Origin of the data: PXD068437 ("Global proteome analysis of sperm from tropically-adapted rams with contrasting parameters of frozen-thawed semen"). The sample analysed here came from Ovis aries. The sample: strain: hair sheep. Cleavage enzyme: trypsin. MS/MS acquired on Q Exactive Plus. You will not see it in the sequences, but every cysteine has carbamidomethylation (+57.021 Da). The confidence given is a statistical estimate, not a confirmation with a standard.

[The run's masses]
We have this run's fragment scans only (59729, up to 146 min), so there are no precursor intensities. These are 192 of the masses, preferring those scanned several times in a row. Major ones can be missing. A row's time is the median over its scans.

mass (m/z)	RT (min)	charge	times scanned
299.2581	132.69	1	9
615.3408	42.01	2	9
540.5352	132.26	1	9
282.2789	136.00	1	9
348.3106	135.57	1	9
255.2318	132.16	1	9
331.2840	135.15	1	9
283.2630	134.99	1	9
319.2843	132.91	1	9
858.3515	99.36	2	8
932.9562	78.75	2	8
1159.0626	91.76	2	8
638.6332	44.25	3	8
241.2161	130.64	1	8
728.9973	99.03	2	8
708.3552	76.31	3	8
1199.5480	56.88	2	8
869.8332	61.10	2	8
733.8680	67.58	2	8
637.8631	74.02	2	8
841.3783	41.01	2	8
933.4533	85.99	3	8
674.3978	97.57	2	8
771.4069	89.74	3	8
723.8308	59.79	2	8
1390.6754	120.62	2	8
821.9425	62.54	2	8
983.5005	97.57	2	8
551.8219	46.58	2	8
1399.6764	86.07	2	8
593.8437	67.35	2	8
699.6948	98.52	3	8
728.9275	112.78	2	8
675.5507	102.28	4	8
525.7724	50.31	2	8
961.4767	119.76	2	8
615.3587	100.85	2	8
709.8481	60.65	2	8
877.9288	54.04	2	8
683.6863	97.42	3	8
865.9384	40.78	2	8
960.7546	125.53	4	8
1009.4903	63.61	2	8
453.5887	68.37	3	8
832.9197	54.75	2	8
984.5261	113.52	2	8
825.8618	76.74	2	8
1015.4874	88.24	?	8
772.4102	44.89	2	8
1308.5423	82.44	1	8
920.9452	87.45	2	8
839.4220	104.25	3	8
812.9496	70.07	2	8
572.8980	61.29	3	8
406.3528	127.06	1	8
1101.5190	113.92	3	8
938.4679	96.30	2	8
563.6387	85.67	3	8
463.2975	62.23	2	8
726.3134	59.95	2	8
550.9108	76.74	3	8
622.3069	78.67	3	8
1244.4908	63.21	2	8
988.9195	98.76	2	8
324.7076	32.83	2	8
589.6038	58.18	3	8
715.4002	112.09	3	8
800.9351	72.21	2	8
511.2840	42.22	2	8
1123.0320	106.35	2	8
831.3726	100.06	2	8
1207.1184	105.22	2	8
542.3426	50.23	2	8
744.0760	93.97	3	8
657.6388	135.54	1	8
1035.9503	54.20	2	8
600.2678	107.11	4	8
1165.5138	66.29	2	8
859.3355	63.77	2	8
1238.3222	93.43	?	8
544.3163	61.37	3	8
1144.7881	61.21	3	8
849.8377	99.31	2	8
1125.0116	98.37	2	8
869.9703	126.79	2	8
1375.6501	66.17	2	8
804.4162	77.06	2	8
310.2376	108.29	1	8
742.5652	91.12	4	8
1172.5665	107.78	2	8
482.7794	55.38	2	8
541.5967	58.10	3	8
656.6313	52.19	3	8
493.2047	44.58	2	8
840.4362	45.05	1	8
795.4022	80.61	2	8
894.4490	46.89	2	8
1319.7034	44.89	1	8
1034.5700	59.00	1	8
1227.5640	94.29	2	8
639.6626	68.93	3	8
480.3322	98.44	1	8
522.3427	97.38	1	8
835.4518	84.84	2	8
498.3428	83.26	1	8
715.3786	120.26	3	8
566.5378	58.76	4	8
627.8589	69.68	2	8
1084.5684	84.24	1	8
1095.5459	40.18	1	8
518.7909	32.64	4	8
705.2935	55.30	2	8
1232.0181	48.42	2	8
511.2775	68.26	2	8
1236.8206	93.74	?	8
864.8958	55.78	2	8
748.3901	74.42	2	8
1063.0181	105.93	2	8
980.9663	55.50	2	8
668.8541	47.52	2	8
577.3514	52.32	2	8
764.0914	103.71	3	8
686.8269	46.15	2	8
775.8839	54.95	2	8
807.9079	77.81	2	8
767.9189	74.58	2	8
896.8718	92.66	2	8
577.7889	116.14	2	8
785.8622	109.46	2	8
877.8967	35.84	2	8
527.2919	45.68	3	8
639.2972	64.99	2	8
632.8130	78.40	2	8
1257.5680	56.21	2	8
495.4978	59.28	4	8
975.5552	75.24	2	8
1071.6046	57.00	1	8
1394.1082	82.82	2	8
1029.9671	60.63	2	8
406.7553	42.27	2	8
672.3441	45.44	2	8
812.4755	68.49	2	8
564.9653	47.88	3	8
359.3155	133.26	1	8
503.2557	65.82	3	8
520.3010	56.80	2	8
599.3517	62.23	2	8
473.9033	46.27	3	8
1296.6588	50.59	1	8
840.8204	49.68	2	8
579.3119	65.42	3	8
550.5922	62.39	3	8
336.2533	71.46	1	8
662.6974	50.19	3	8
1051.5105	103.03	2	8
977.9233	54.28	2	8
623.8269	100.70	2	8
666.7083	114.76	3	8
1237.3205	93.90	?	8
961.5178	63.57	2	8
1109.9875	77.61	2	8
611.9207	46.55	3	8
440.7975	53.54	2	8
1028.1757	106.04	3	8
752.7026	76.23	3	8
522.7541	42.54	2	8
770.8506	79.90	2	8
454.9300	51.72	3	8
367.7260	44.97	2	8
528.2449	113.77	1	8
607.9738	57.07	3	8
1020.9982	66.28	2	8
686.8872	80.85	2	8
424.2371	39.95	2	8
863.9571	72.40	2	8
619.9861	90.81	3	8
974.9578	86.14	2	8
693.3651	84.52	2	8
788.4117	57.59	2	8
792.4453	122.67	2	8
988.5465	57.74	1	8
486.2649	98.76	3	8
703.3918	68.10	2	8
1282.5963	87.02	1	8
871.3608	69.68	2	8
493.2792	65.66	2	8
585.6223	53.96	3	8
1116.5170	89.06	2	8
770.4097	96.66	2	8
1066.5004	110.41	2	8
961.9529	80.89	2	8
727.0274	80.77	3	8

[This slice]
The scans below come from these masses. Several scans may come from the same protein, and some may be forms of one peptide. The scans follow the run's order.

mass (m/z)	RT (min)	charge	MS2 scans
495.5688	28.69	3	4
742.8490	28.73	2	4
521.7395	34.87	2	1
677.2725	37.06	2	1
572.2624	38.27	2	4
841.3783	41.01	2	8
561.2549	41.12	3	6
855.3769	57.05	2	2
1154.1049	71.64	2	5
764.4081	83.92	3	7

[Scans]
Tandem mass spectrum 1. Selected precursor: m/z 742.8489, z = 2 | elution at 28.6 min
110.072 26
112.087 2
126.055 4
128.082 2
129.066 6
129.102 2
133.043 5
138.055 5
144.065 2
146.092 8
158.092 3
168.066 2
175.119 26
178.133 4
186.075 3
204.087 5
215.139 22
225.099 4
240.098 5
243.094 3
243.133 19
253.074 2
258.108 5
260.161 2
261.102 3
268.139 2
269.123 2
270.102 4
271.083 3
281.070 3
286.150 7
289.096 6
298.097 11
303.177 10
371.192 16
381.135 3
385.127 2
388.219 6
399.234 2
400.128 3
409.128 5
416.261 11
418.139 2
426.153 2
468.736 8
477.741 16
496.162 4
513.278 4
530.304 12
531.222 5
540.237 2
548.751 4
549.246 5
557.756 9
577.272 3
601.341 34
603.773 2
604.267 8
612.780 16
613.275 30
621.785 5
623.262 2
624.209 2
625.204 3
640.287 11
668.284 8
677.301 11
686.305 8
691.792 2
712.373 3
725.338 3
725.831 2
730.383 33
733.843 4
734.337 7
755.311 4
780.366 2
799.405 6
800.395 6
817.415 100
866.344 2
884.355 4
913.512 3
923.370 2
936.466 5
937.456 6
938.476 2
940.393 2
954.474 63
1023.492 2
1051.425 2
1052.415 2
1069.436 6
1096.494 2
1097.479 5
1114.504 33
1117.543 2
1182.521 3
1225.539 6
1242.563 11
Assignments: 175.12 (y1 +R) | 303.18 (y2 +Q) | 416.26 (y3 +L) | 530.30 (y4 +N) | 601.34 (y5 +A) | 730.38 (y6 +E) | 817.42 (y7 +S) | 954.47 (y8 +H) | 477.74 (y8(2+)) | 1114.50 (y9 +C) | 557.76 (y9(2+)) | 1242.56 (y10 +Q) | 621.79 (y10(2+)) | 686.31 (y11(2+) +E) | 243.13 (b2 +LE) | 371.19 (b3 +Q) | 531.22 (b4 +C) | 668.28 (b5 +H) | 755.31 (b6 +S) | 884.36 (b7 +E) | 1069.44 (b9 +AN) | 1182.52 (b10 +L) | 158.09 (y1-NH3) | 286.15 (y2-NH3) | 399.23 (y3-NH3) | 513.28 (y4-NH3) | 712.37 (y6-H2O) | 799.41 (y7-H2O) | 800.40 (y7-NH3) | 936.47 (y8-H2O) | 937.46 (y8-NH3) | 468.74 (y8-H2O(2+)) | 1096.49 (y9-H2O) | 1097.48 (y9-NH3) | 548.75 (y9-H2O(2+)) | 549.25 (y9-NH3(2+)) | 1225.54 (y10-NH3) | 612.78 (y10-H2O(2+)) | 613.28 (y10-NH3(2+)) | 677.30 (y11-H2O(2+)) | 866.34 (b7-H2O) | 1051.43 (b9-H2O) | 1052.42 (b9-NH3) | 215.14 (a2) | 640.29 (a5) | 733.84 (precursor-H2O(2+)) | 734.34 (precursor-NH3(2+)) | 225.10 (int. HS) | 240.10 (int. EQ-H2O) | 258.11 (int. EQ) | 261.10 (int. QC-CO) | 270.10 (int. CH-CO) | 289.10 (int. QC) | 298.10 (int. CH) | 385.13 (int. CHS) | 400.13 (int. EQC-H2O) | 418.14 (int. EQC) | 426.15 (int. QCH) | 110.07 (H immonium) | 112.09 (R-NH3 immonium) | 133.04 (C(cam) immonium)
Rank 1: LEQCHSEANLQR
Confidence in the match: 99%
From: Acrosin-binding protein (JEQ12_015028, A0A836D5L5)

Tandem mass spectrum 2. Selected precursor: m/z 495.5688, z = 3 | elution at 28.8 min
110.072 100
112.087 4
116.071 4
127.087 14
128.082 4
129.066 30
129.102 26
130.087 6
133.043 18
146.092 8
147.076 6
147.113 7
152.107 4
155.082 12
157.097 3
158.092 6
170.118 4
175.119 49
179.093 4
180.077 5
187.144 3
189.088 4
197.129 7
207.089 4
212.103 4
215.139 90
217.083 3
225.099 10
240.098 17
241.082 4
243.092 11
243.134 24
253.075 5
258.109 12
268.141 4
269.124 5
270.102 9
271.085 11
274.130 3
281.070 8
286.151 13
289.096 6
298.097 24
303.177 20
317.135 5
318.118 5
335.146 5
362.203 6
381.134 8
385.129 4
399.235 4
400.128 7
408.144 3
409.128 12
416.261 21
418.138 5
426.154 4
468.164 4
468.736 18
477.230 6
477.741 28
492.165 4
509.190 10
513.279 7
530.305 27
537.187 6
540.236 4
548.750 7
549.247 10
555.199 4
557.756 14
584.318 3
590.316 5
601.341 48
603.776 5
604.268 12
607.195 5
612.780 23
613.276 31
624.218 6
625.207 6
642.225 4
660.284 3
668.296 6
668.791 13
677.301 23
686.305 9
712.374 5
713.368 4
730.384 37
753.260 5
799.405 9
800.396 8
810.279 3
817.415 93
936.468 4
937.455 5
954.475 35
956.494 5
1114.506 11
The same neutral mass as scan 1, at another charge and at about the same time. The peaks in common include that scan's y5, y6, y7, y8, y8(2+), y9, y9(2+) and y11(2+).
Assignments: 175.12 (y1 +R) | 303.18 (y2 +Q) | 416.26 (y3 +L) | 530.31 (y4 +N) | 601.34 (y5 +A) | 730.38 (y6 +E) | 817.42 (y7 +S) | 954.48 (y8 +H) | 477.74 (y8(2+)) | 1114.51 (y9 +C) | 557.76 (y9(2+)) | 686.31 (y11(2+) +EQ) | 243.13 (b2 +LE) | 158.09 (y1-NH3) | 286.15 (y2-NH3) | 399.24 (y3-NH3) | 513.28 (y4-NH3) | 584.32 (y5-NH3) | 712.37 (y6-H2O) | 799.41 (y7-H2O) | 800.40 (y7-NH3) | 936.47 (y8-H2O) | 937.46 (y8-NH3) | 468.74 (y8-H2O(2+)) | 548.75 (y9-H2O(2+)) | 549.25 (y9-NH3(2+)) | 612.78 (y10-H2O(2+)) | 613.28 (y10-NH3(2+)) | 677.30 (y11-H2O(2+)) | 215.14 (a2) | 189.09 (int. SE-CO) | 207.09 (int. HS-H2O) | 217.08 (int. SE) | 225.10 (int. HS) | 240.10 (int. EQ-H2O) | 258.11 (int. EQ) | 270.10 (int. CH-CO) | 289.10 (int. QC) | 298.10 (int. CH) | 385.13 (int. CHS) | 400.13 (int. EQC-H2O) | 418.14 (int. EQC) | 426.15 (int. QCH) | 555.20 (int. EQCH) | 110.07 (H immonium) | 112.09 (R-NH3 immonium) | 133.04 (C(cam) immonium)
Rank 1: LEQCHSEANLQR
Confidence in the match: 99%
From: Acrosin-binding protein (JEQ12_015028, A0A836D5L5)

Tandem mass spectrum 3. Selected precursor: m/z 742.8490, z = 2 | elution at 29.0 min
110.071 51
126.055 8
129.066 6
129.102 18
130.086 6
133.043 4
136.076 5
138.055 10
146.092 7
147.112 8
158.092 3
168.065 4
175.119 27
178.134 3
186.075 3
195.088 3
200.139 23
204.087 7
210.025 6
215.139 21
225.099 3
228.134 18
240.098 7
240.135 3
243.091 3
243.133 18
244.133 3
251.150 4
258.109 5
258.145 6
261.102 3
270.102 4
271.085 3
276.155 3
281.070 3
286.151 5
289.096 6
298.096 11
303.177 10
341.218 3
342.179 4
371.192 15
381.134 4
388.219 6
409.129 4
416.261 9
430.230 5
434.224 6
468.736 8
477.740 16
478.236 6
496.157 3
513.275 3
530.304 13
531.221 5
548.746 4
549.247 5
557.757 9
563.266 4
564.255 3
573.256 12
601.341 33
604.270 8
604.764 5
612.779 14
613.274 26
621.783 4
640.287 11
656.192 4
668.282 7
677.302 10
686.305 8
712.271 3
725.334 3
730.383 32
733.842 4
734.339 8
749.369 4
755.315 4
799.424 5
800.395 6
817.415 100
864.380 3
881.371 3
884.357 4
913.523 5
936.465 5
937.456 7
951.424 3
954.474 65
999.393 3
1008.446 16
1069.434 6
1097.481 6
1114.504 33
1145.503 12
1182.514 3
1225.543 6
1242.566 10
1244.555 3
The same precursor as scan 1 and at about the same time. Shared peaks include scan 1's y7, y8, y8(2+), y9, y9(2+), y10, y10(2+) and y11(2+).
Assignments: 175.12 (y1 +R) | 303.18 (y2 +Q) | 416.26 (y3 +L) | 530.30 (y4 +N) | 601.34 (y5 +A) | 730.38 (y6 +E) | 817.42 (y7 +S) | 954.47 (y8 +H) | 477.74 (y8(2+)) | 1114.50 (y9 +C) | 557.76 (y9(2+)) | 1242.57 (y10 +Q) | 621.78 (y10(2+)) | 686.31 (y11(2+) +E) | 243.13 (b2 +LE) | 371.19 (b3 +Q) | 531.22 (b4 +C) | 668.28 (b5 +H) | 755.32 (b6 +S) | 884.36 (b7 +E) | 1069.43 (b9 +AN) | 1182.51 (b10 +L) | 158.09 (y1-NH3) | 286.15 (y2-NH3) | 513.28 (y4-NH3) | 800.40 (y7-NH3) | 936.47 (y8-H2O) | 937.46 (y8-NH3) | 468.74 (y8-H2O(2+)) | 1097.48 (y9-NH3) | 548.75 (y9-H2O(2+)) | 549.25 (y9-NH3(2+)) | 1225.54 (y10-NH3) | 612.78 (y10-H2O(2+)) | 613.27 (y10-NH3(2+)) | 677.30 (y11-H2O(2+)) | 215.14 (a2) | 640.29 (a5) | 733.84 (precursor-H2O(2+)) | 734.34 (precursor-NH3(2+)) | 200.14 (int. NL-CO) | 225.10 (int. HS) | 228.13 (int. NL) | 240.10 (int. EQ-H2O) | 258.11 (int. EQ) | 261.10 (int. QC-CO) | 270.10 (int. CH-CO) | 289.10 (int. QC) | 298.10 (int. CH) | 110.07 (H immonium) | 133.04 (C(cam) immonium)
Rank 1: LEQCHSEANLQR
Confidence in the match: 99%
From: Acrosin-binding protein (JEQ12_015028, A0A836D5L5)

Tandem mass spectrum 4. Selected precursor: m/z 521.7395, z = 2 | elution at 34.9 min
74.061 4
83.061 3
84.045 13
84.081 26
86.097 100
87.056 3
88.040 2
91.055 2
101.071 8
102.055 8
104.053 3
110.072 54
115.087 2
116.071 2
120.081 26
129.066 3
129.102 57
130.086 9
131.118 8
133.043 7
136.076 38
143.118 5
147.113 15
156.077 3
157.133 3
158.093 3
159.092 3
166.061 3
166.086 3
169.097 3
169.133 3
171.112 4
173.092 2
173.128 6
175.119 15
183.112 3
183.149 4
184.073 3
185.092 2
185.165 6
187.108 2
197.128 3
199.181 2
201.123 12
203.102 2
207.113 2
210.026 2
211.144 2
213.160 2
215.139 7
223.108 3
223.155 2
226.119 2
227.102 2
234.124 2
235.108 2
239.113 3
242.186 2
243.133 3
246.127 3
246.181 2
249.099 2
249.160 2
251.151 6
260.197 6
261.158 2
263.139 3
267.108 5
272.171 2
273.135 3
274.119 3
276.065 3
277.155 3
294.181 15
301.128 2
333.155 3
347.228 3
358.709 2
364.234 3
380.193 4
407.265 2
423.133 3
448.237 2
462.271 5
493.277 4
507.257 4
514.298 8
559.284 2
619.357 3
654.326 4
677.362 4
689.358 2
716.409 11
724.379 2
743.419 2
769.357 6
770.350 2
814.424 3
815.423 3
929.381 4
Assignments: 147.11 (y1 +K) | 260.20 (y2 +L) | 347.23 (y3 +S) | 507.26 (y4 +C) | 654.33 (y5 +F) | 769.36 (y6 +D) | 929.38 (y7 +C) | 274.12 (b2 +LC) | 129.10 (y1-H2O) | 130.09 (y1-NH3) | 242.19 (y2-H2O) | 246.13 (a2) | 423.13 (int. CDF) | 84.08 (K-NH3 immonium) | 86.10 (L/I immonium) | 88.04 (D immonium) | 120.08 (F immonium) | 133.04 (C(cam) immonium)
Rank 1: LCDFCSLK
Confidence in the match: 95%
From: Acrosin-binding protein (JEQ12_015028, A0A836D5L5)

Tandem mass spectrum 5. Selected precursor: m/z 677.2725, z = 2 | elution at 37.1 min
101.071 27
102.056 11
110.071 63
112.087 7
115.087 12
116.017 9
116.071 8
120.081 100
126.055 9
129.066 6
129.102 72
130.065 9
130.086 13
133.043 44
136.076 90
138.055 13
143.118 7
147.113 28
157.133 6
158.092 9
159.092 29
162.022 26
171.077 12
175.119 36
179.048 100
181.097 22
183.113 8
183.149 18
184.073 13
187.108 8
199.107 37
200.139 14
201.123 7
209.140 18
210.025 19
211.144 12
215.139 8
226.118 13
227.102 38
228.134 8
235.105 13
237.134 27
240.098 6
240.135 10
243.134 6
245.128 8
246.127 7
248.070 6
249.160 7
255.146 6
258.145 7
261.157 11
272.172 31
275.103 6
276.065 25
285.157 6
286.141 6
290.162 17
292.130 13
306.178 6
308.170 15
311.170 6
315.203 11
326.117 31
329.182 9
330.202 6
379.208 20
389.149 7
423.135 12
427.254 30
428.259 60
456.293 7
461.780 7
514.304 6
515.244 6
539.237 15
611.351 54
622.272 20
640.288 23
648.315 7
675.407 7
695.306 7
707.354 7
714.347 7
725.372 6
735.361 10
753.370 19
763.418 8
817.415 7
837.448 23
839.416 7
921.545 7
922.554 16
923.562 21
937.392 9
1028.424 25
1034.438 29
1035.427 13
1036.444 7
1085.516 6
Assignments: 179.05 (y1 +C) | 326.12 (y2 +F) | 237.13 (b2 +HV) | 308.17 (b3 +A) | 379.21 (b4 +A) | 539.24 (b5 +C) | 640.29 (b6 +T) | 753.37 (b7 +L) | 1028.42 (b9 +CD) | 423.14 (y3-H2O) | 290.16 (b3-H2O) | 622.27 (b6-H2O) | 735.36 (b7-H2O) | 209.14 (a2) | 725.37 (a7) | 389.15 (int. LCD) | 110.07 (H immonium) | 120.08 (F immonium) | 133.04 (C(cam) immonium)
Rank 1: HVAACTLCDFC
Confidence in the match: 99%
From: Acrosin-binding protein (JEQ12_015028, A0A836D5L5)

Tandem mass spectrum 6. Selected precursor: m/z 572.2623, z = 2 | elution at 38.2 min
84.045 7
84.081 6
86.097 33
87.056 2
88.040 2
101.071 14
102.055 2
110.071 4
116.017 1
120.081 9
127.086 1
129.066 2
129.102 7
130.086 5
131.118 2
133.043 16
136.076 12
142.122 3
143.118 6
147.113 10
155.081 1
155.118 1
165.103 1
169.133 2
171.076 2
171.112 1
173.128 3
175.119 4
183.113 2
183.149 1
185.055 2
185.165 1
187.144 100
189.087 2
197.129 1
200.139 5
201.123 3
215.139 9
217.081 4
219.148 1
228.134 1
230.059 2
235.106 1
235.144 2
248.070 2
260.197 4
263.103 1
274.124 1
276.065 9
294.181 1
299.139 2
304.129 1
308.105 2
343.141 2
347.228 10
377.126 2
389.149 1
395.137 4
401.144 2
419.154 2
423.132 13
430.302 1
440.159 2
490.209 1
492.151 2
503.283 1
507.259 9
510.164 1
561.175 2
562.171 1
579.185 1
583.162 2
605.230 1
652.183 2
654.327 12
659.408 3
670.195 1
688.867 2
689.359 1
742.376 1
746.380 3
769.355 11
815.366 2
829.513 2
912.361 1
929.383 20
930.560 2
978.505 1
Relative to scan 4, the neutral mass is about 101.05 Da heavier. Recurring here: that scan's y1, y2, y3, y4, y5, y6 and y7.
Assignments: 147.11 (y1 +K) | 260.20 (y2 +L) | 347.23 (y3 +S) | 507.26 (y4 +C) | 654.33 (y5 +F) | 769.36 (y6 +D) | 929.38 (y7 +C) | 215.14 (b2 +TL) | 129.10 (y1-H2O) | 130.09 (y1-NH3) | 912.36 (y7-NH3) | 197.13 (b2-H2O) | 187.14 (a2) | 173.13 (int. SL-CO) | 183.11 (int. SL-H2O) | 201.12 (int. SL) | 230.06 (int. CS-H2O) | 235.11 (int. DF-CO) | 248.07 (int. CS) | 263.10 (int. DF) | 274.12 (int. LC) | 276.07 (int. CD) | 308.11 (int. FC) | 377.13 (int. FCS-H2O) | 389.15 (int. LCD) | 395.14 (int. FCS) | 423.13 (int. CDF) | 510.16 (int. DFCS) | 583.16 (int. CDFC) | 84.08 (K-NH3 immonium) | 86.10 (L/I immonium) | 88.04 (D immonium) | 120.08 (F immonium) | 133.04 (C(cam) immonium)
Rank 1: TLCDFCSLK
Confidence in the match: 99%
From: Acrosin-binding protein (JEQ12_015028, A0A836D5L5)

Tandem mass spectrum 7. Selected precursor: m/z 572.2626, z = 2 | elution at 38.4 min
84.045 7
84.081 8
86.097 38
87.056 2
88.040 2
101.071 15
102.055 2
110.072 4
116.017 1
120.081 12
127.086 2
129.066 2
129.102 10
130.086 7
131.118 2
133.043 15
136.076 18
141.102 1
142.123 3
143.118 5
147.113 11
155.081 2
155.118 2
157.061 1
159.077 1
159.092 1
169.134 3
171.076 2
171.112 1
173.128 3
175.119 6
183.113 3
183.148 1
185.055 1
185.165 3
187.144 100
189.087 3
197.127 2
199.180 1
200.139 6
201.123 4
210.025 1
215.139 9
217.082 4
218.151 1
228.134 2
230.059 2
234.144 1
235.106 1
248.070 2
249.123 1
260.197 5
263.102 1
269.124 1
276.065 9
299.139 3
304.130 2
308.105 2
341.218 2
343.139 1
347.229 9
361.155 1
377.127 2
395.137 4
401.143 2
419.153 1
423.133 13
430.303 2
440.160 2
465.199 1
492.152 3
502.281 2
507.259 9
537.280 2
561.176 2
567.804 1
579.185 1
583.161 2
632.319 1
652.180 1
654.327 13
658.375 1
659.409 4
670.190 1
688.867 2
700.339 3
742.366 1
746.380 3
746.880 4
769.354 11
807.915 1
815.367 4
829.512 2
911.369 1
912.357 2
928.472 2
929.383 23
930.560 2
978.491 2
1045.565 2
Same precursor as scan 6 and at about the same time. Shared peaks include scan 6's b2, y1, y2, y3, y4, y5, y6 and y7.
Assignments: 147.11 (y1 +K) | 260.20 (y2 +L) | 347.23 (y3 +S) | 507.26 (y4 +C) | 654.33 (y5 +F) | 769.35 (y6 +D) | 929.38 (y7 +C) | 465.20 (y7(2+)) | 215.14 (b2 +TL) | 129.10 (y1-H2O) | 130.09 (y1-NH3) | 911.37 (y7-H2O) | 912.36 (y7-NH3) | 197.13 (b2-H2O) | 187.14 (a2) | 173.13 (int. SL-CO) | 183.11 (int. SL-H2O) | 201.12 (int. SL) | 230.06 (int. CS-H2O) | 235.11 (int. DF-CO) | 248.07 (int. CS) | 263.10 (int. DF) | 276.07 (int. CD) | 308.11 (int. FC) | 361.16 (int. CSL) | 377.13 (int. FCS-H2O) | 395.14 (int. FCS) | 423.13 (int. CDF) | 583.16 (int. CDFC) | 84.08 (K-NH3 immonium) | 86.10 (L/I immonium) | 88.04 (D immonium) | 120.08 (F immonium) | 133.04 (C(cam) immonium)
Rank 1: TLCDFCSLK
Confidence in the match: 99%
From: Acrosin-binding protein (JEQ12_015028, A0A836D5L5)

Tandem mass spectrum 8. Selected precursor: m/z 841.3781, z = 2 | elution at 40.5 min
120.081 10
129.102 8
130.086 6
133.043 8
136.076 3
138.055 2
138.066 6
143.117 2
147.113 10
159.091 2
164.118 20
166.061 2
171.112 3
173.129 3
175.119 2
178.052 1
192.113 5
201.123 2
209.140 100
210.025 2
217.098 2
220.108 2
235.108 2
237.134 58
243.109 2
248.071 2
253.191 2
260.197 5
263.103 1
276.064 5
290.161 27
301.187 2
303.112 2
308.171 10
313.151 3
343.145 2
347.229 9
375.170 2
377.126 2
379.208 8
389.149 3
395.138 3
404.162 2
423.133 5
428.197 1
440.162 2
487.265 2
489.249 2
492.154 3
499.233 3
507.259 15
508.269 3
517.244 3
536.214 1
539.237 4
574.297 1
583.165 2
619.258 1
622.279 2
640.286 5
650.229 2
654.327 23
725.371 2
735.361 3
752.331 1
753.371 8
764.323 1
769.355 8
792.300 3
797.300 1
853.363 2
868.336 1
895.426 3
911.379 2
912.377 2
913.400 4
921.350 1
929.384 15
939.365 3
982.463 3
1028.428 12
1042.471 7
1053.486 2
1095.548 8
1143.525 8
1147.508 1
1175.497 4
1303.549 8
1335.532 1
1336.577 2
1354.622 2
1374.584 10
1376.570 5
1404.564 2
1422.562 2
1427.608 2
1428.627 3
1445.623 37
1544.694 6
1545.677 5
Compared with scan 5, this peptide measures about 328.21 Da heavier. The peaks in common include scan 5's b2, b3, b4, b5, b6, b7 and b9. Shifted by that mass: that scan's y1 to 507.26 (y4 here), y2 to 654.33 (y5 here).
Assignments: 147.11 (y1 +K) | 260.20 (y2 +L) | 347.23 (y3 +S) | 507.26 (y4 +C) | 654.33 (y5 +F) | 769.36 (y6 +D) | 929.38 (y7 +C) | 1042.47 (y8 +L) | 1143.53 (y9 +T) | 1303.55 (y10 +C) | 1374.58 (y11 +A) | 1445.62 (y12 +A) | 1544.69 (y13 +V) | 237.13 (b2 +HV) | 308.17 (b3 +A) | 379.21 (b4 +A) | 539.24 (b5 +C) | 640.29 (b6 +T) | 753.37 (b7 +L) | 913.40 (b8 +C) | 1028.43 (b9 +D) | 1175.50 (b10 +F) | 1335.53 (b11 +C) | 1422.56 (b12 +S) | 129.10 (y1-H2O) | 130.09 (y1-NH3) | 489.25 (y4-H2O) | 752.33 (y6-NH3) | 911.38 (y7-H2O) | 1427.61 (y12-H2O) | 290.16 (b3-H2O) | 622.28 (b6-H2O) | 735.36 (b7-H2O) | 209.14 (a2) | 1147.51 (a10) | 143.12 (int. VA-CO) | 171.11 (int. VA) | 173.13 (int. SL-CO) | 201.12 (int. SL) | 235.11 (int. DF-CO) | 248.07 (int. CS) | 263.10 (int. DF) | 276.06 (int. CD) | 303.11 (int. AAC) | 375.17 (int. CTL) | 377.13 (int. FCS-H2O) | 389.15 (int. LCD) | 395.14 (int. FCS) | 404.16 (int. AACT) | 423.13 (int. CDF) | 536.21 (int. LCDF) | 583.17 (int. CDFC) | 120.08 (F immonium) | 133.04 (C(cam) immonium)
Rank 1: HVAACTLCDFCSLK
Confidence in the match: 99%
From: Acrosin-binding protein (JEQ12_015028, A0A836D5L5)

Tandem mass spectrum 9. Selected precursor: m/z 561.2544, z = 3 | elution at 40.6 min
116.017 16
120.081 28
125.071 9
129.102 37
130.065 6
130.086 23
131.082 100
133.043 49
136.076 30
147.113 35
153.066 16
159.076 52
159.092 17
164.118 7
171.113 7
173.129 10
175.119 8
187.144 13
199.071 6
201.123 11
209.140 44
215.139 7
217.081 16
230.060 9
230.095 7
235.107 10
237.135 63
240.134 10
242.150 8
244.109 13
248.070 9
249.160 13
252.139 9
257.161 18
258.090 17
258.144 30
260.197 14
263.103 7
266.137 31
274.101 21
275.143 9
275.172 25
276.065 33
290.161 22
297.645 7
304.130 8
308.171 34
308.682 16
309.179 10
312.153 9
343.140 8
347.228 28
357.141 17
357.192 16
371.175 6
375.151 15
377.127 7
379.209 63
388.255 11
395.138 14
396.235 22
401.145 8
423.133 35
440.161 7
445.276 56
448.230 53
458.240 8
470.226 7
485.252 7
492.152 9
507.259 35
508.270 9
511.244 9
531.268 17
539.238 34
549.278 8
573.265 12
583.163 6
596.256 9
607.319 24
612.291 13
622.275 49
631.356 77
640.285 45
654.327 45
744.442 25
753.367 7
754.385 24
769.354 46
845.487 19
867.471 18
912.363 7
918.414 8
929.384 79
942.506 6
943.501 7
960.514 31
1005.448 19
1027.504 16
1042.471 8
The same neutral mass as scan 8, in a different charge state and at about the same time. Recurring here: scan 8's y1, y2, y3, y4, y5, y6, y7 and y8.
Assignments: 147.11 (y1 +K) | 260.20 (y2 +L) | 347.23 (y3 +S) | 507.26 (y4 +C) | 654.33 (y5 +F) | 769.35 (y6 +D) | 929.38 (y7 +C) | 1042.47 (y8 +L) | 237.14 (b2 +HV) | 308.17 (b3 +A) | 379.21 (b4 +A) | 539.24 (b5 +C) | 640.29 (b6 +T) | 753.37 (b7 +L) | 129.10 (y1-H2O) | 130.09 (y1-NH3) | 912.36 (y7-NH3) | 290.16 (b3-H2O) | 622.28 (b6-H2O) | 209.14 (a2) | 511.24 (a5) | 612.29 (a6) | 242.15 (int. VAA) | 377.13 (int. FCS-H2O) | 395.14 (int. FCS) | 423.13 (int. CDF) | 583.16 (int. CDFC) | 120.08 (F immonium) | 133.04 (C(cam) immonium)
Rank 1: HVAACTLCDFCSLK
Confidence in the match: 99%
From: Acrosin-binding protein (JEQ12_015028, A0A836D5L5)
Likely interfering peptide: SADTLWGIQK (2+), giving 159.08 (b2) | 274.10 (b3) | 275.17 (y2) | 375.15 (b4) | 388.26 (y3) | 445.28 (y4) | 631.36 (y5) | 744.44 (y6) | 845.49 (y7) | 960.51 (y8)

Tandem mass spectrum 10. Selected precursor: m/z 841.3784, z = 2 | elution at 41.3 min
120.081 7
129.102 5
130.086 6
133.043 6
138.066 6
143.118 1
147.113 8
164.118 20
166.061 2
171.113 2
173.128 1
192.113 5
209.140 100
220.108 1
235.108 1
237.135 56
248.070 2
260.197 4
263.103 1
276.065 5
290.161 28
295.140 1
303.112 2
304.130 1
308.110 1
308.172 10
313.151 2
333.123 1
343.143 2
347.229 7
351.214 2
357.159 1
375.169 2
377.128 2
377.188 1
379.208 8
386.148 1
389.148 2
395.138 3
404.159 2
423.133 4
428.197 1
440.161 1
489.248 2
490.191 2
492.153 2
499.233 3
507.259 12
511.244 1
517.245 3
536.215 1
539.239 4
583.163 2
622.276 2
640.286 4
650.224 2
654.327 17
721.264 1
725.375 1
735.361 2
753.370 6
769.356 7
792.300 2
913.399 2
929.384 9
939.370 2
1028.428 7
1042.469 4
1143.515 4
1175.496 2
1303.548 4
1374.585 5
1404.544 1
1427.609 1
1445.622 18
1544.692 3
The same precursor as scan 8. Recurring here: that scan's y6, y7, y8, y9, y10, y11, y12 and y13.
Assignments: 147.11 (y1 +K) | 260.20 (y2 +L) | 347.23 (y3 +S) | 507.26 (y4 +C) | 654.33 (y5 +F) | 769.36 (y6 +D) | 929.38 (y7 +C) | 1042.47 (y8 +L) | 1143.52 (y9 +T) | 1303.55 (y10 +C) | 1374.59 (y11 +A) | 1445.62 (y12 +A) | 1544.69 (y13 +V) | 237.14 (b2 +HV) | 308.17 (b3 +A) | 379.21 (b4 +A) | 539.24 (b5 +C) | 640.29 (b6 +T) | 753.37 (b7 +L) | 377.19 (b7(2+)) | 913.40 (b8 +C) | 1028.43 (b9 +D) | 1175.50 (b10 +F) | 129.10 (y1-H2O) | 130.09 (y1-NH3) | 489.25 (y4-H2O) | 1427.61 (y12-H2O) | 290.16 (b3-H2O) | 622.28 (b6-H2O) | 735.36 (b7-H2O) | 1404.54 (b12-H2O) | 209.14 (a2) | 351.21 (a4) | 511.24 (a5) | 725.38 (a7) | 143.12 (int. VA-CO) | 171.11 (int. VA) | 235.11 (int. DF-CO) | 248.07 (int. CS) | 263.10 (int. DF) | 276.07 (int. CD) | 303.11 (int. AAC) | 333.12 (int. ACT) | 357.16 (int. CTL-H2O) | 375.17 (int. CTL) | 377.13 (int. FCS-H2O) | 389.15 (int. LCD) | 395.14 (int. FCS) | 404.16 (int. AACT) | 423.13 (int. CDF) | 536.22 (int. LCDF) | 583.16 (int. CDFC) | 120.08 (F immonium) | 133.04 (C(cam) immonium)
Rank 1: HVAACTLCDFCSLK
Confidence in the match: 99%
From: Acrosin-binding protein (JEQ12_015028, A0A836D5L5)

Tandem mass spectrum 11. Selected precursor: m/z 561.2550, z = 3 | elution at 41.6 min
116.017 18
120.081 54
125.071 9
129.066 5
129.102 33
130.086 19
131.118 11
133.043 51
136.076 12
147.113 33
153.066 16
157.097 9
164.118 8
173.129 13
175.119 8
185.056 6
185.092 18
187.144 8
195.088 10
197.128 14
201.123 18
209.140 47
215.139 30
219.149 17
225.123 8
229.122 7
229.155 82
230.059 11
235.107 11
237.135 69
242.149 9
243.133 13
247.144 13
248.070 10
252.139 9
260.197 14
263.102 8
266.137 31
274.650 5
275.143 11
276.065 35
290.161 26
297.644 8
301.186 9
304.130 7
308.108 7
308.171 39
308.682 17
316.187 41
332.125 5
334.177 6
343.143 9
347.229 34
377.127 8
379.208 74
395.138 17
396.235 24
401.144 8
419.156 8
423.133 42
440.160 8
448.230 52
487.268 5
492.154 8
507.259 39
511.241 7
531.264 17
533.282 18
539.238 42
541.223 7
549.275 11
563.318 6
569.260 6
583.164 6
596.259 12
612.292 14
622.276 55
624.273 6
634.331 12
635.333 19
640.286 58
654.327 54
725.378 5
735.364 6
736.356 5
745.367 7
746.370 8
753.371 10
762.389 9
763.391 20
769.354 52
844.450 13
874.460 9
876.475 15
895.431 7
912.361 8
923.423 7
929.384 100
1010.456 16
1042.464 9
The same neutral mass as scan 10, in a different charge state and at about the same time. The peaks in common include that scan's y1, y2, y3, y4, y5, y6, y7 and y8.
Assignments: 147.11 (y1 +K) | 260.20 (y2 +L) | 347.23 (y3 +S) | 507.26 (y4 +C) | 654.33 (y5 +F) | 769.35 (y6 +D) | 929.38 (y7 +C) | 1042.46 (y8 +L) | 237.14 (b2 +HV) | 308.17 (b3 +A) | 379.21 (b4 +A) | 539.24 (b5 +C) | 640.29 (b6 +T) | 753.37 (b7 +L) | 129.10 (y1-H2O) | 130.09 (y1-NH3) | 912.36 (y7-NH3) | 290.16 (b3-H2O) | 622.28 (b6-H2O) | 735.36 (b7-H2O) | 209.14 (a2) | 511.24 (a5) | 612.29 (a6) | 725.38 (a7) | 173.13 (int. SL-CO) | 187.14 (int. TL-CO) | 197.13 (int. TL-H2O) | 201.12 (int. SL) | 215.14 (int. TL) | 230.06 (int. CS-H2O) | 235.11 (int. DF-CO) | 242.15 (int. VAA) | 248.07 (int. CS) | 263.10 (int. DF) | 276.07 (int. CD) | 308.11 (int. FC) | 377.13 (int. FCS-H2O) | 395.14 (int. FCS) | 423.13 (int. CDF) | 583.16 (int. CDFC) | 120.08 (F immonium) | 133.04 (C(cam) immonium)
Rank 1: HVAACTLCDFCSLK
Confidence in the match: 99%
From: Acrosin-binding protein (JEQ12_015028, A0A836D5L5)

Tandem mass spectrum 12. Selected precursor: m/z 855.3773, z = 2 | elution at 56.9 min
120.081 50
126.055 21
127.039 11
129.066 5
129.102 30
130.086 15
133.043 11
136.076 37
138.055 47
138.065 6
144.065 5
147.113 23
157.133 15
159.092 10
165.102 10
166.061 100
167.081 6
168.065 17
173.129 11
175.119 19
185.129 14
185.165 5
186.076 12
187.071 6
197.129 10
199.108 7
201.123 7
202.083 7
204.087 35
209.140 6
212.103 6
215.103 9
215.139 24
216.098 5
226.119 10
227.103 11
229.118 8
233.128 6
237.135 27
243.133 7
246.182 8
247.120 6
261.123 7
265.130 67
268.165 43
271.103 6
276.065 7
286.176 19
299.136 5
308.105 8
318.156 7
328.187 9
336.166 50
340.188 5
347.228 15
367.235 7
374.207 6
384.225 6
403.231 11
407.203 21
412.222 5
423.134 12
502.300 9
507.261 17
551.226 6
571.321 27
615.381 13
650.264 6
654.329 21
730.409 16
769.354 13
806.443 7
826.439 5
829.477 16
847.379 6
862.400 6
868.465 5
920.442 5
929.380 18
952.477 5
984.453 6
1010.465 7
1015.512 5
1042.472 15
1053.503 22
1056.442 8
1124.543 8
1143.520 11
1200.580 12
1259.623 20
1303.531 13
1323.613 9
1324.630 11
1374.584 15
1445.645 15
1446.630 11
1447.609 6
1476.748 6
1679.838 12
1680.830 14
Compared with scan 11, the neutral mass is about 28.00 Da heavier. The peaks in common include that scan's y1, y3, y4, y5, y6, y7 and y8. Shifted by that mass: that scan's b2 to 265.13, b3 to 336.17, b4 to 407.20.
Assignments: 147.11 (y1 +K) | 347.23 (y3 +SL) | 507.26 (y4 +C) | 654.33 (y5 +F) | 769.35 (y6 +D) | 929.38 (y7 +C) | 1042.47 (y8 +L) | 1143.52 (y9 +T) | 1303.53 (y10 +C) | 1374.58 (y11 +A) | 166.06 (b1 +(+27.99)-H) | 265.13 (b2 +V) | 336.17 (b3 +A) | 407.20 (b4 +A) | 129.10 (y1-H2O) | 130.09 (y1-NH3) | 247.12 (b2-H2O) | 318.16 (b3-H2O) | 650.26 (b6-H2O) | 138.07 (a1) | 237.14 (a2) | 423.13 (int. CDF) | 120.08 (F immonium) | 133.04 (C(cam) immonium)
Rank 1: (+27.99)-HVAACTLCDFCSLK
Confidence in the match: 90%
From: Acrosin-binding protein (JEQ12_015028, A0A836D5L5)

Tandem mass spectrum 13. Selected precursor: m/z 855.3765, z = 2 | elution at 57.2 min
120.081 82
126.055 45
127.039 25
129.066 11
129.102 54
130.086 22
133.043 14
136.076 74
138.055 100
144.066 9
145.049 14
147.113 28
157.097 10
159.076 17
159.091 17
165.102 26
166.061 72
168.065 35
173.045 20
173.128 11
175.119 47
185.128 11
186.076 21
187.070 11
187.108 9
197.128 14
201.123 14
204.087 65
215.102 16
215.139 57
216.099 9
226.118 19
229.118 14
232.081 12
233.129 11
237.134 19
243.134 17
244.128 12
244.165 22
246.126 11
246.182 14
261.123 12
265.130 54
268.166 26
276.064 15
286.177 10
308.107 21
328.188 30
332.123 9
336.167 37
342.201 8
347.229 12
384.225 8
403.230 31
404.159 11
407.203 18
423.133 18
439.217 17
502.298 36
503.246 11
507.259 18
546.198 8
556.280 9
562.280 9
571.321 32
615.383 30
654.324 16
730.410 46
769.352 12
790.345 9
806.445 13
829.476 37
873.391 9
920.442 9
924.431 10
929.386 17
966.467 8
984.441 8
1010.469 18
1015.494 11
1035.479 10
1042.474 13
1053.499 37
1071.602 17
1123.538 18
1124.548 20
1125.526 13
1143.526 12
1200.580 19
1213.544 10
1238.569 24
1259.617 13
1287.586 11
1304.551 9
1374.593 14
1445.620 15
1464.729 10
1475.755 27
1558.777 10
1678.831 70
The same precursor as scan 12 and at about the same time. The peaks in common include scan 12's y3, y4, y5, y6, y7, y8, y9 and y11.
Assignments: 147.11 (y1 +K) | 347.23 (y3 +SL) | 507.26 (y4 +C) | 654.32 (y5 +F) | 769.35 (y6 +D) | 929.39 (y7 +C) | 1042.47 (y8 +L) | 1143.53 (y9 +T) | 1374.59 (y11 +AC) | 1445.62 (y12 +A) | 166.06 (b1 +(+27.99)-H) | 265.13 (b2 +V) | 336.17 (b3 +A) | 407.20 (b4 +A) | 129.10 (y1-H2O) | 130.09 (y1-NH3) | 237.13 (a2) | 404.16 (int. AACT) | 423.13 (int. CDF) | 120.08 (F immonium) | 133.04 (C(cam) immonium)
Rank 1: (+27.99)-HVAACTLCDFCSLK
Confidence in the match: 90%
From: Acrosin-binding protein (JEQ12_015028, A0A836D5L5)

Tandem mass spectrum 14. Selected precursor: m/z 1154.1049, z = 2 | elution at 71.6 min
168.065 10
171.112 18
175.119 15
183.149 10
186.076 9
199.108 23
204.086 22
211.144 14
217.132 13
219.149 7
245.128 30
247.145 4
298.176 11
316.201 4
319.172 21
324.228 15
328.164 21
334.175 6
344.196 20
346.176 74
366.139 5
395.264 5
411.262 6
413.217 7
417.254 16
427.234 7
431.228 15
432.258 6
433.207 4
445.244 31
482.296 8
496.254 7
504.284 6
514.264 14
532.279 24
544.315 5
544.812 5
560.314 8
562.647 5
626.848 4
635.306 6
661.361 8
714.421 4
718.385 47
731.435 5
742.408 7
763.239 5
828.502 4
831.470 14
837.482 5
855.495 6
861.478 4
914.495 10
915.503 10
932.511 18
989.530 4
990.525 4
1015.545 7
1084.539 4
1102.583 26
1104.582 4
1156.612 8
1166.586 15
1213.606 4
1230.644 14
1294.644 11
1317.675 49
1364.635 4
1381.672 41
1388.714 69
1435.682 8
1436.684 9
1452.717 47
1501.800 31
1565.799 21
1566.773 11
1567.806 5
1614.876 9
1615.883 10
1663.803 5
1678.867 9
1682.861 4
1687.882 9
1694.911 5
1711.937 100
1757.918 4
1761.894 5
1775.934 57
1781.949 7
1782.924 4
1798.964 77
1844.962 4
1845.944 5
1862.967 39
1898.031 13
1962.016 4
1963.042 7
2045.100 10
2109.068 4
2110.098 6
Assignments: 175.12 (y1 +R) | 319.17 (y3 +GS) | 432.26 (y4 +I) | 560.31 (y5 +Q) | 661.36 (y6 +T) | 718.39 (y7 +G) | 831.47 (y8 +I) | 932.51 (y9 +T) | 1166.59 (y11 +SM(+15.99)) | 1294.64 (y12 +Q) | 1381.67 (y13 +S) | 1452.72 (y14 +A) | 1565.80 (y15 +L) | 1678.87 (y16 +L) | 1775.93 (y17 +P) | 1862.97 (y18 +S) | 1962.02 (y19 +V) | 2109.07 (y20 +F) | 199.11 (b2 +TP) | 346.18 (b3 +F) | 445.24 (b4 +V) | 532.28 (b5 +S) | 742.41 (b7 +PL) | 855.50 (b8 +L) | 245.13 (y2-NH3) | 914.50 (y9-H2O) | 915.50 (y9-NH3) | 1102.58 (y11-CH4SO) | 1230.64 (y12-CH4SO) | 1317.68 (y13-CH4SO) | 1364.64 (y13-NH3) | 1388.71 (y14-CH4SO) | 1435.68 (y14-NH3) | 1501.80 (y15-CH4SO) | 1614.88 (y16-CH4SO) | 1711.94 (y17-CH4SO) | 1757.92 (y17-H2O) | 1798.96 (y18-CH4SO) | 1844.96 (y18-H2O) | 1845.94 (y18-NH3) | 1898.03 (y19-CH4SO) | 2045.10 (y20-CH4SO) | 328.16 (b3-H2O) | 427.23 (b4-H2O) | 514.26 (b5-H2O) | 837.48 (b8-H2O) | 171.11 (a2) | 504.28 (a5) | 714.42 (a7) | 183.15 (int. PL-CO) | 211.14 (int. PL) | 219.15 (int. FV-CO) | 247.15 (int. FV) | 298.18 (int. SPL) | 324.23 (int. PLL) | 334.18 (int. FVS) | 344.20 (int. PFV) | 395.26 (int. PLLA) | 411.26 (int. SPLL) | 431.23 (int. PFVS) | 482.30 (int. PLLAS) | 1436.68 (y14-NH3 iso1) | 1615.88 (y16-CH4SO iso1)
Rank 1: TPFVSPLLASQSM(+15.99)TIGTQIGSR
Confidence in the match: 99%
From: Acrosin-binding protein (JEQ12_015028, A0A836D5L5)

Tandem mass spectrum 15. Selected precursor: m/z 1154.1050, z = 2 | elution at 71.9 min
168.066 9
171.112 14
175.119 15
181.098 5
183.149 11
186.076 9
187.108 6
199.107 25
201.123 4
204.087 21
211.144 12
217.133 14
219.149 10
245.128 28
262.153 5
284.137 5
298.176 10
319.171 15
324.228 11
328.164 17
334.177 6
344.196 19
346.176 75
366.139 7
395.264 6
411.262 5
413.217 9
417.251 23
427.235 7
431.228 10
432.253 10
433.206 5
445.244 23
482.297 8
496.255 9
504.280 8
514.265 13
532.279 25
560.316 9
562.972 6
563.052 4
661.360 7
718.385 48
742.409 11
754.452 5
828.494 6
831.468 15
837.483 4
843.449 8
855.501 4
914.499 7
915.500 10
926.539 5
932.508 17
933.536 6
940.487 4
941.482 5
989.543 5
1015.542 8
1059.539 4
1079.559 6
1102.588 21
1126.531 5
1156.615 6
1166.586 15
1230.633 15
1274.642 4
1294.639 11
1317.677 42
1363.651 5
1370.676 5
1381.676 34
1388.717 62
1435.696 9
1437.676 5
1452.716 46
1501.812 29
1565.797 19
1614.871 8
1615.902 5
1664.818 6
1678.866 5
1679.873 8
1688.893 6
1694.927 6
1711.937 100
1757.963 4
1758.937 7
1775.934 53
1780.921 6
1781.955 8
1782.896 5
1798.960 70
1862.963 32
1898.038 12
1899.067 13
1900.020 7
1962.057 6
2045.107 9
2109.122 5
The same precursor as scan 14 and at about the same time. Shared peaks include scan 14's y12, y13, y14, y15, y16, y17, y18 and y19.
Assignments: 175.12 (y1 +R) | 262.15 (y2 +S) | 319.17 (y3 +G) | 432.25 (y4 +I) | 560.32 (y5 +Q) | 661.36 (y6 +T) | 718.39 (y7 +G) | 831.47 (y8 +I) | 932.51 (y9 +T) | 1079.56 (y10 +M(+15.99)) | 1166.59 (y11 +S) | 1294.64 (y12 +Q) | 1381.68 (y13 +S) | 1452.72 (y14 +A) | 1565.80 (y15 +L) | 1678.87 (y16 +L) | 1775.93 (y17 +P) | 1862.96 (y18 +S) | 1962.06 (y19 +V) | 2109.12 (y20 +F) | 199.11 (b2 +TP) | 346.18 (b3 +F) | 445.24 (b4 +V) | 532.28 (b5 +S) | 742.41 (b7 +PL) | 855.50 (b8 +L) | 926.54 (b9 +A) | 245.13 (y2-NH3) | 914.50 (y9-H2O) | 915.50 (y9-NH3) | 1102.59 (y11-CH4SO) | 1317.68 (y13-CH4SO) | 1363.65 (y13-H2O) | 1388.72 (y14-CH4SO) | 1435.70 (y14-NH3) | 1711.94 (y17-CH4SO) | 1758.94 (y17-NH3) | 1798.96 (y18-CH4SO) | 1898.04 (y19-CH4SO) | 2045.11 (y20-CH4SO) | 181.10 (b2-H2O) | 328.16 (b3-H2O) | 427.24 (b4-H2O) | 514.27 (b5-H2O) | 837.48 (b8-H2O) | 171.11 (a2) | 417.25 (a4) | 504.28 (a5) | 183.15 (int. PL-CO) | 187.11 (int. VS) | 211.14 (int. PL) | 298.18 (int. SPL) | 324.23 (int. PLL) | 334.18 (int. FVS) | 344.20 (int. PFV) | 395.26 (int. PLLA) | 411.26 (int. SPLL) | 431.23 (int. PFVS) | 482.30 (int. PLLAS) | 1679.87 (y16 iso1)
Rank 1: TPFVSPLLASQSM(+15.99)TIGTQIGSR
Confidence in the match: 99%
From: Acrosin-binding protein (JEQ12_015028, A0A836D5L5)

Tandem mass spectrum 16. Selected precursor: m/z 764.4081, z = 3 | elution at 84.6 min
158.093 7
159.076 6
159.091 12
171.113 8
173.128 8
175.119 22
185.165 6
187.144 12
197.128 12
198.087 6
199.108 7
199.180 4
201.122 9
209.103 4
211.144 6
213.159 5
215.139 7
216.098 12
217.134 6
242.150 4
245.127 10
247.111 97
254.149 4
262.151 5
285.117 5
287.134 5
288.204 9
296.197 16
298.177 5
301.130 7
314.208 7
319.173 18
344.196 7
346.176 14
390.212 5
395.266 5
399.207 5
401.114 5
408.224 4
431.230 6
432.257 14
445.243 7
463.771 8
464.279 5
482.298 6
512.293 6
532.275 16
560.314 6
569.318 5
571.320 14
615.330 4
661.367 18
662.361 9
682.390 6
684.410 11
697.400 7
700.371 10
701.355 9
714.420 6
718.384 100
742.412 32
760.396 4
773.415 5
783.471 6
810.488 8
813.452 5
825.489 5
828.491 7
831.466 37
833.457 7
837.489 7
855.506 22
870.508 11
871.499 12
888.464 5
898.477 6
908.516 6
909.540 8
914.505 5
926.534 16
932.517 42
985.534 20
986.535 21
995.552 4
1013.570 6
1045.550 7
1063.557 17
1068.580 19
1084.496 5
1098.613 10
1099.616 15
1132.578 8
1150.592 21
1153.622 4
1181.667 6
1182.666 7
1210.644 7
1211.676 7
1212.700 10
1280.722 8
Compared with scan 14, this peptide measures about 15.99 Da lighter. The peaks in common include scan 14's y1, y3, y4, y5, y6, y7, y8 and y9. Shifted by that mass: that scan's y11 to 1150.59.
Assignments: 175.12 (y1 +R) | 262.15 (y2 +S) | 319.17 (y3 +G) | 432.26 (y4 +I) | 560.31 (y5 +Q) | 661.37 (y6 +T) | 718.38 (y7 +G) | 831.47 (y8 +I) | 932.52 (y9 +T) | 1063.56 (y10 +M) | 1150.59 (y11 +S) | 199.11 (b2 +TP) | 346.18 (b3 +F) | 445.24 (b4 +V) | 532.28 (b5 +S) | 742.41 (b7 +PL) | 855.51 (b8 +L) | 926.53 (b9 +A) | 1013.57 (b10 +S) | 158.09 (y1-NH3) | 245.13 (y2-NH3) | 700.37 (y7-H2O) | 701.36 (y7-NH3) | 813.45 (y8-H2O) | 914.51 (y9-H2O) | 1045.55 (y10-H2O) | 1132.58 (y11-H2O) | 837.49 (b8-H2O) | 908.52 (b9-H2O) | 995.55 (b10-H2O) | 1210.64 (b12-H2O) | 171.11 (a2) | 714.42 (a7) | 159.08 (int. AS) | 187.14 (int. TI-CO) | 197.13 (int. TI-H2O) | 198.09 (int. SQ-H2O) | 211.14 (int. PL) | 215.14 (int. TI) | 216.10 (int. SQ) | 242.15 (int. QI) | 287.13 (int. ASQ) | 298.18 (int. SPL) | 344.20 (int. PFV) | 395.27 (int. PLLA) | 431.23 (int. PFVS) | 482.30 (int. PLLAS)
Rank 1: TPFVSPLLASQSMTIGTQIGSR
Confidence in the match: 99%
From: Acrosin-binding protein (JEQ12_015028, A0A836D5L5)

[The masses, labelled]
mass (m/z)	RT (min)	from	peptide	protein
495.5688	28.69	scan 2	LEQCHSEANLQR	Acrosin-binding protein (A0A836D5L5)
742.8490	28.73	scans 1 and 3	LEQCHSEANLQR	Acrosin-binding protein (A0A836D5L5)
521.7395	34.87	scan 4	LCDFCSLK	Acrosin-binding protein (A0A836D5L5)
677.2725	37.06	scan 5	HVAACTLCDFC	Acrosin-binding protein (A0A836D5L5)
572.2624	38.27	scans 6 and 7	TLCDFCSLK	Acrosin-binding protein (A0A836D5L5)
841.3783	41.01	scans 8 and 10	HVAACTLCDFCSLK	Acrosin-binding protein (A0A836D5L5)
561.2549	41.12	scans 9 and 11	HVAACTLCDFCSLK	Acrosin-binding protein (A0A836D5L5)
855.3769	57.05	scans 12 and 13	(+27.99)-HVAACTLCDFCSLK	Acrosin-binding protein (A0A836D5L5)
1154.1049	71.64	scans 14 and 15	TPFVSPLLASQSM(+15.99)TIGTQIGSR	Acrosin-binding protein (A0A836D5L5)
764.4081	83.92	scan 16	TPFVSPLLASQSMTIGTQIGSR	Acrosin-binding protein (A0A836D5L5)

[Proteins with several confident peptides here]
- Scans 1, 2, 3, 4, 5, 6, 7, 8, 9, 10, 11, 12, 13, 14, 15 and 16: 6 peptides of Acrosin-binding protein (JEQ12_015028, A0A836D5L5). These scans cover residues 585-610 and 619-640 of its 760 residues.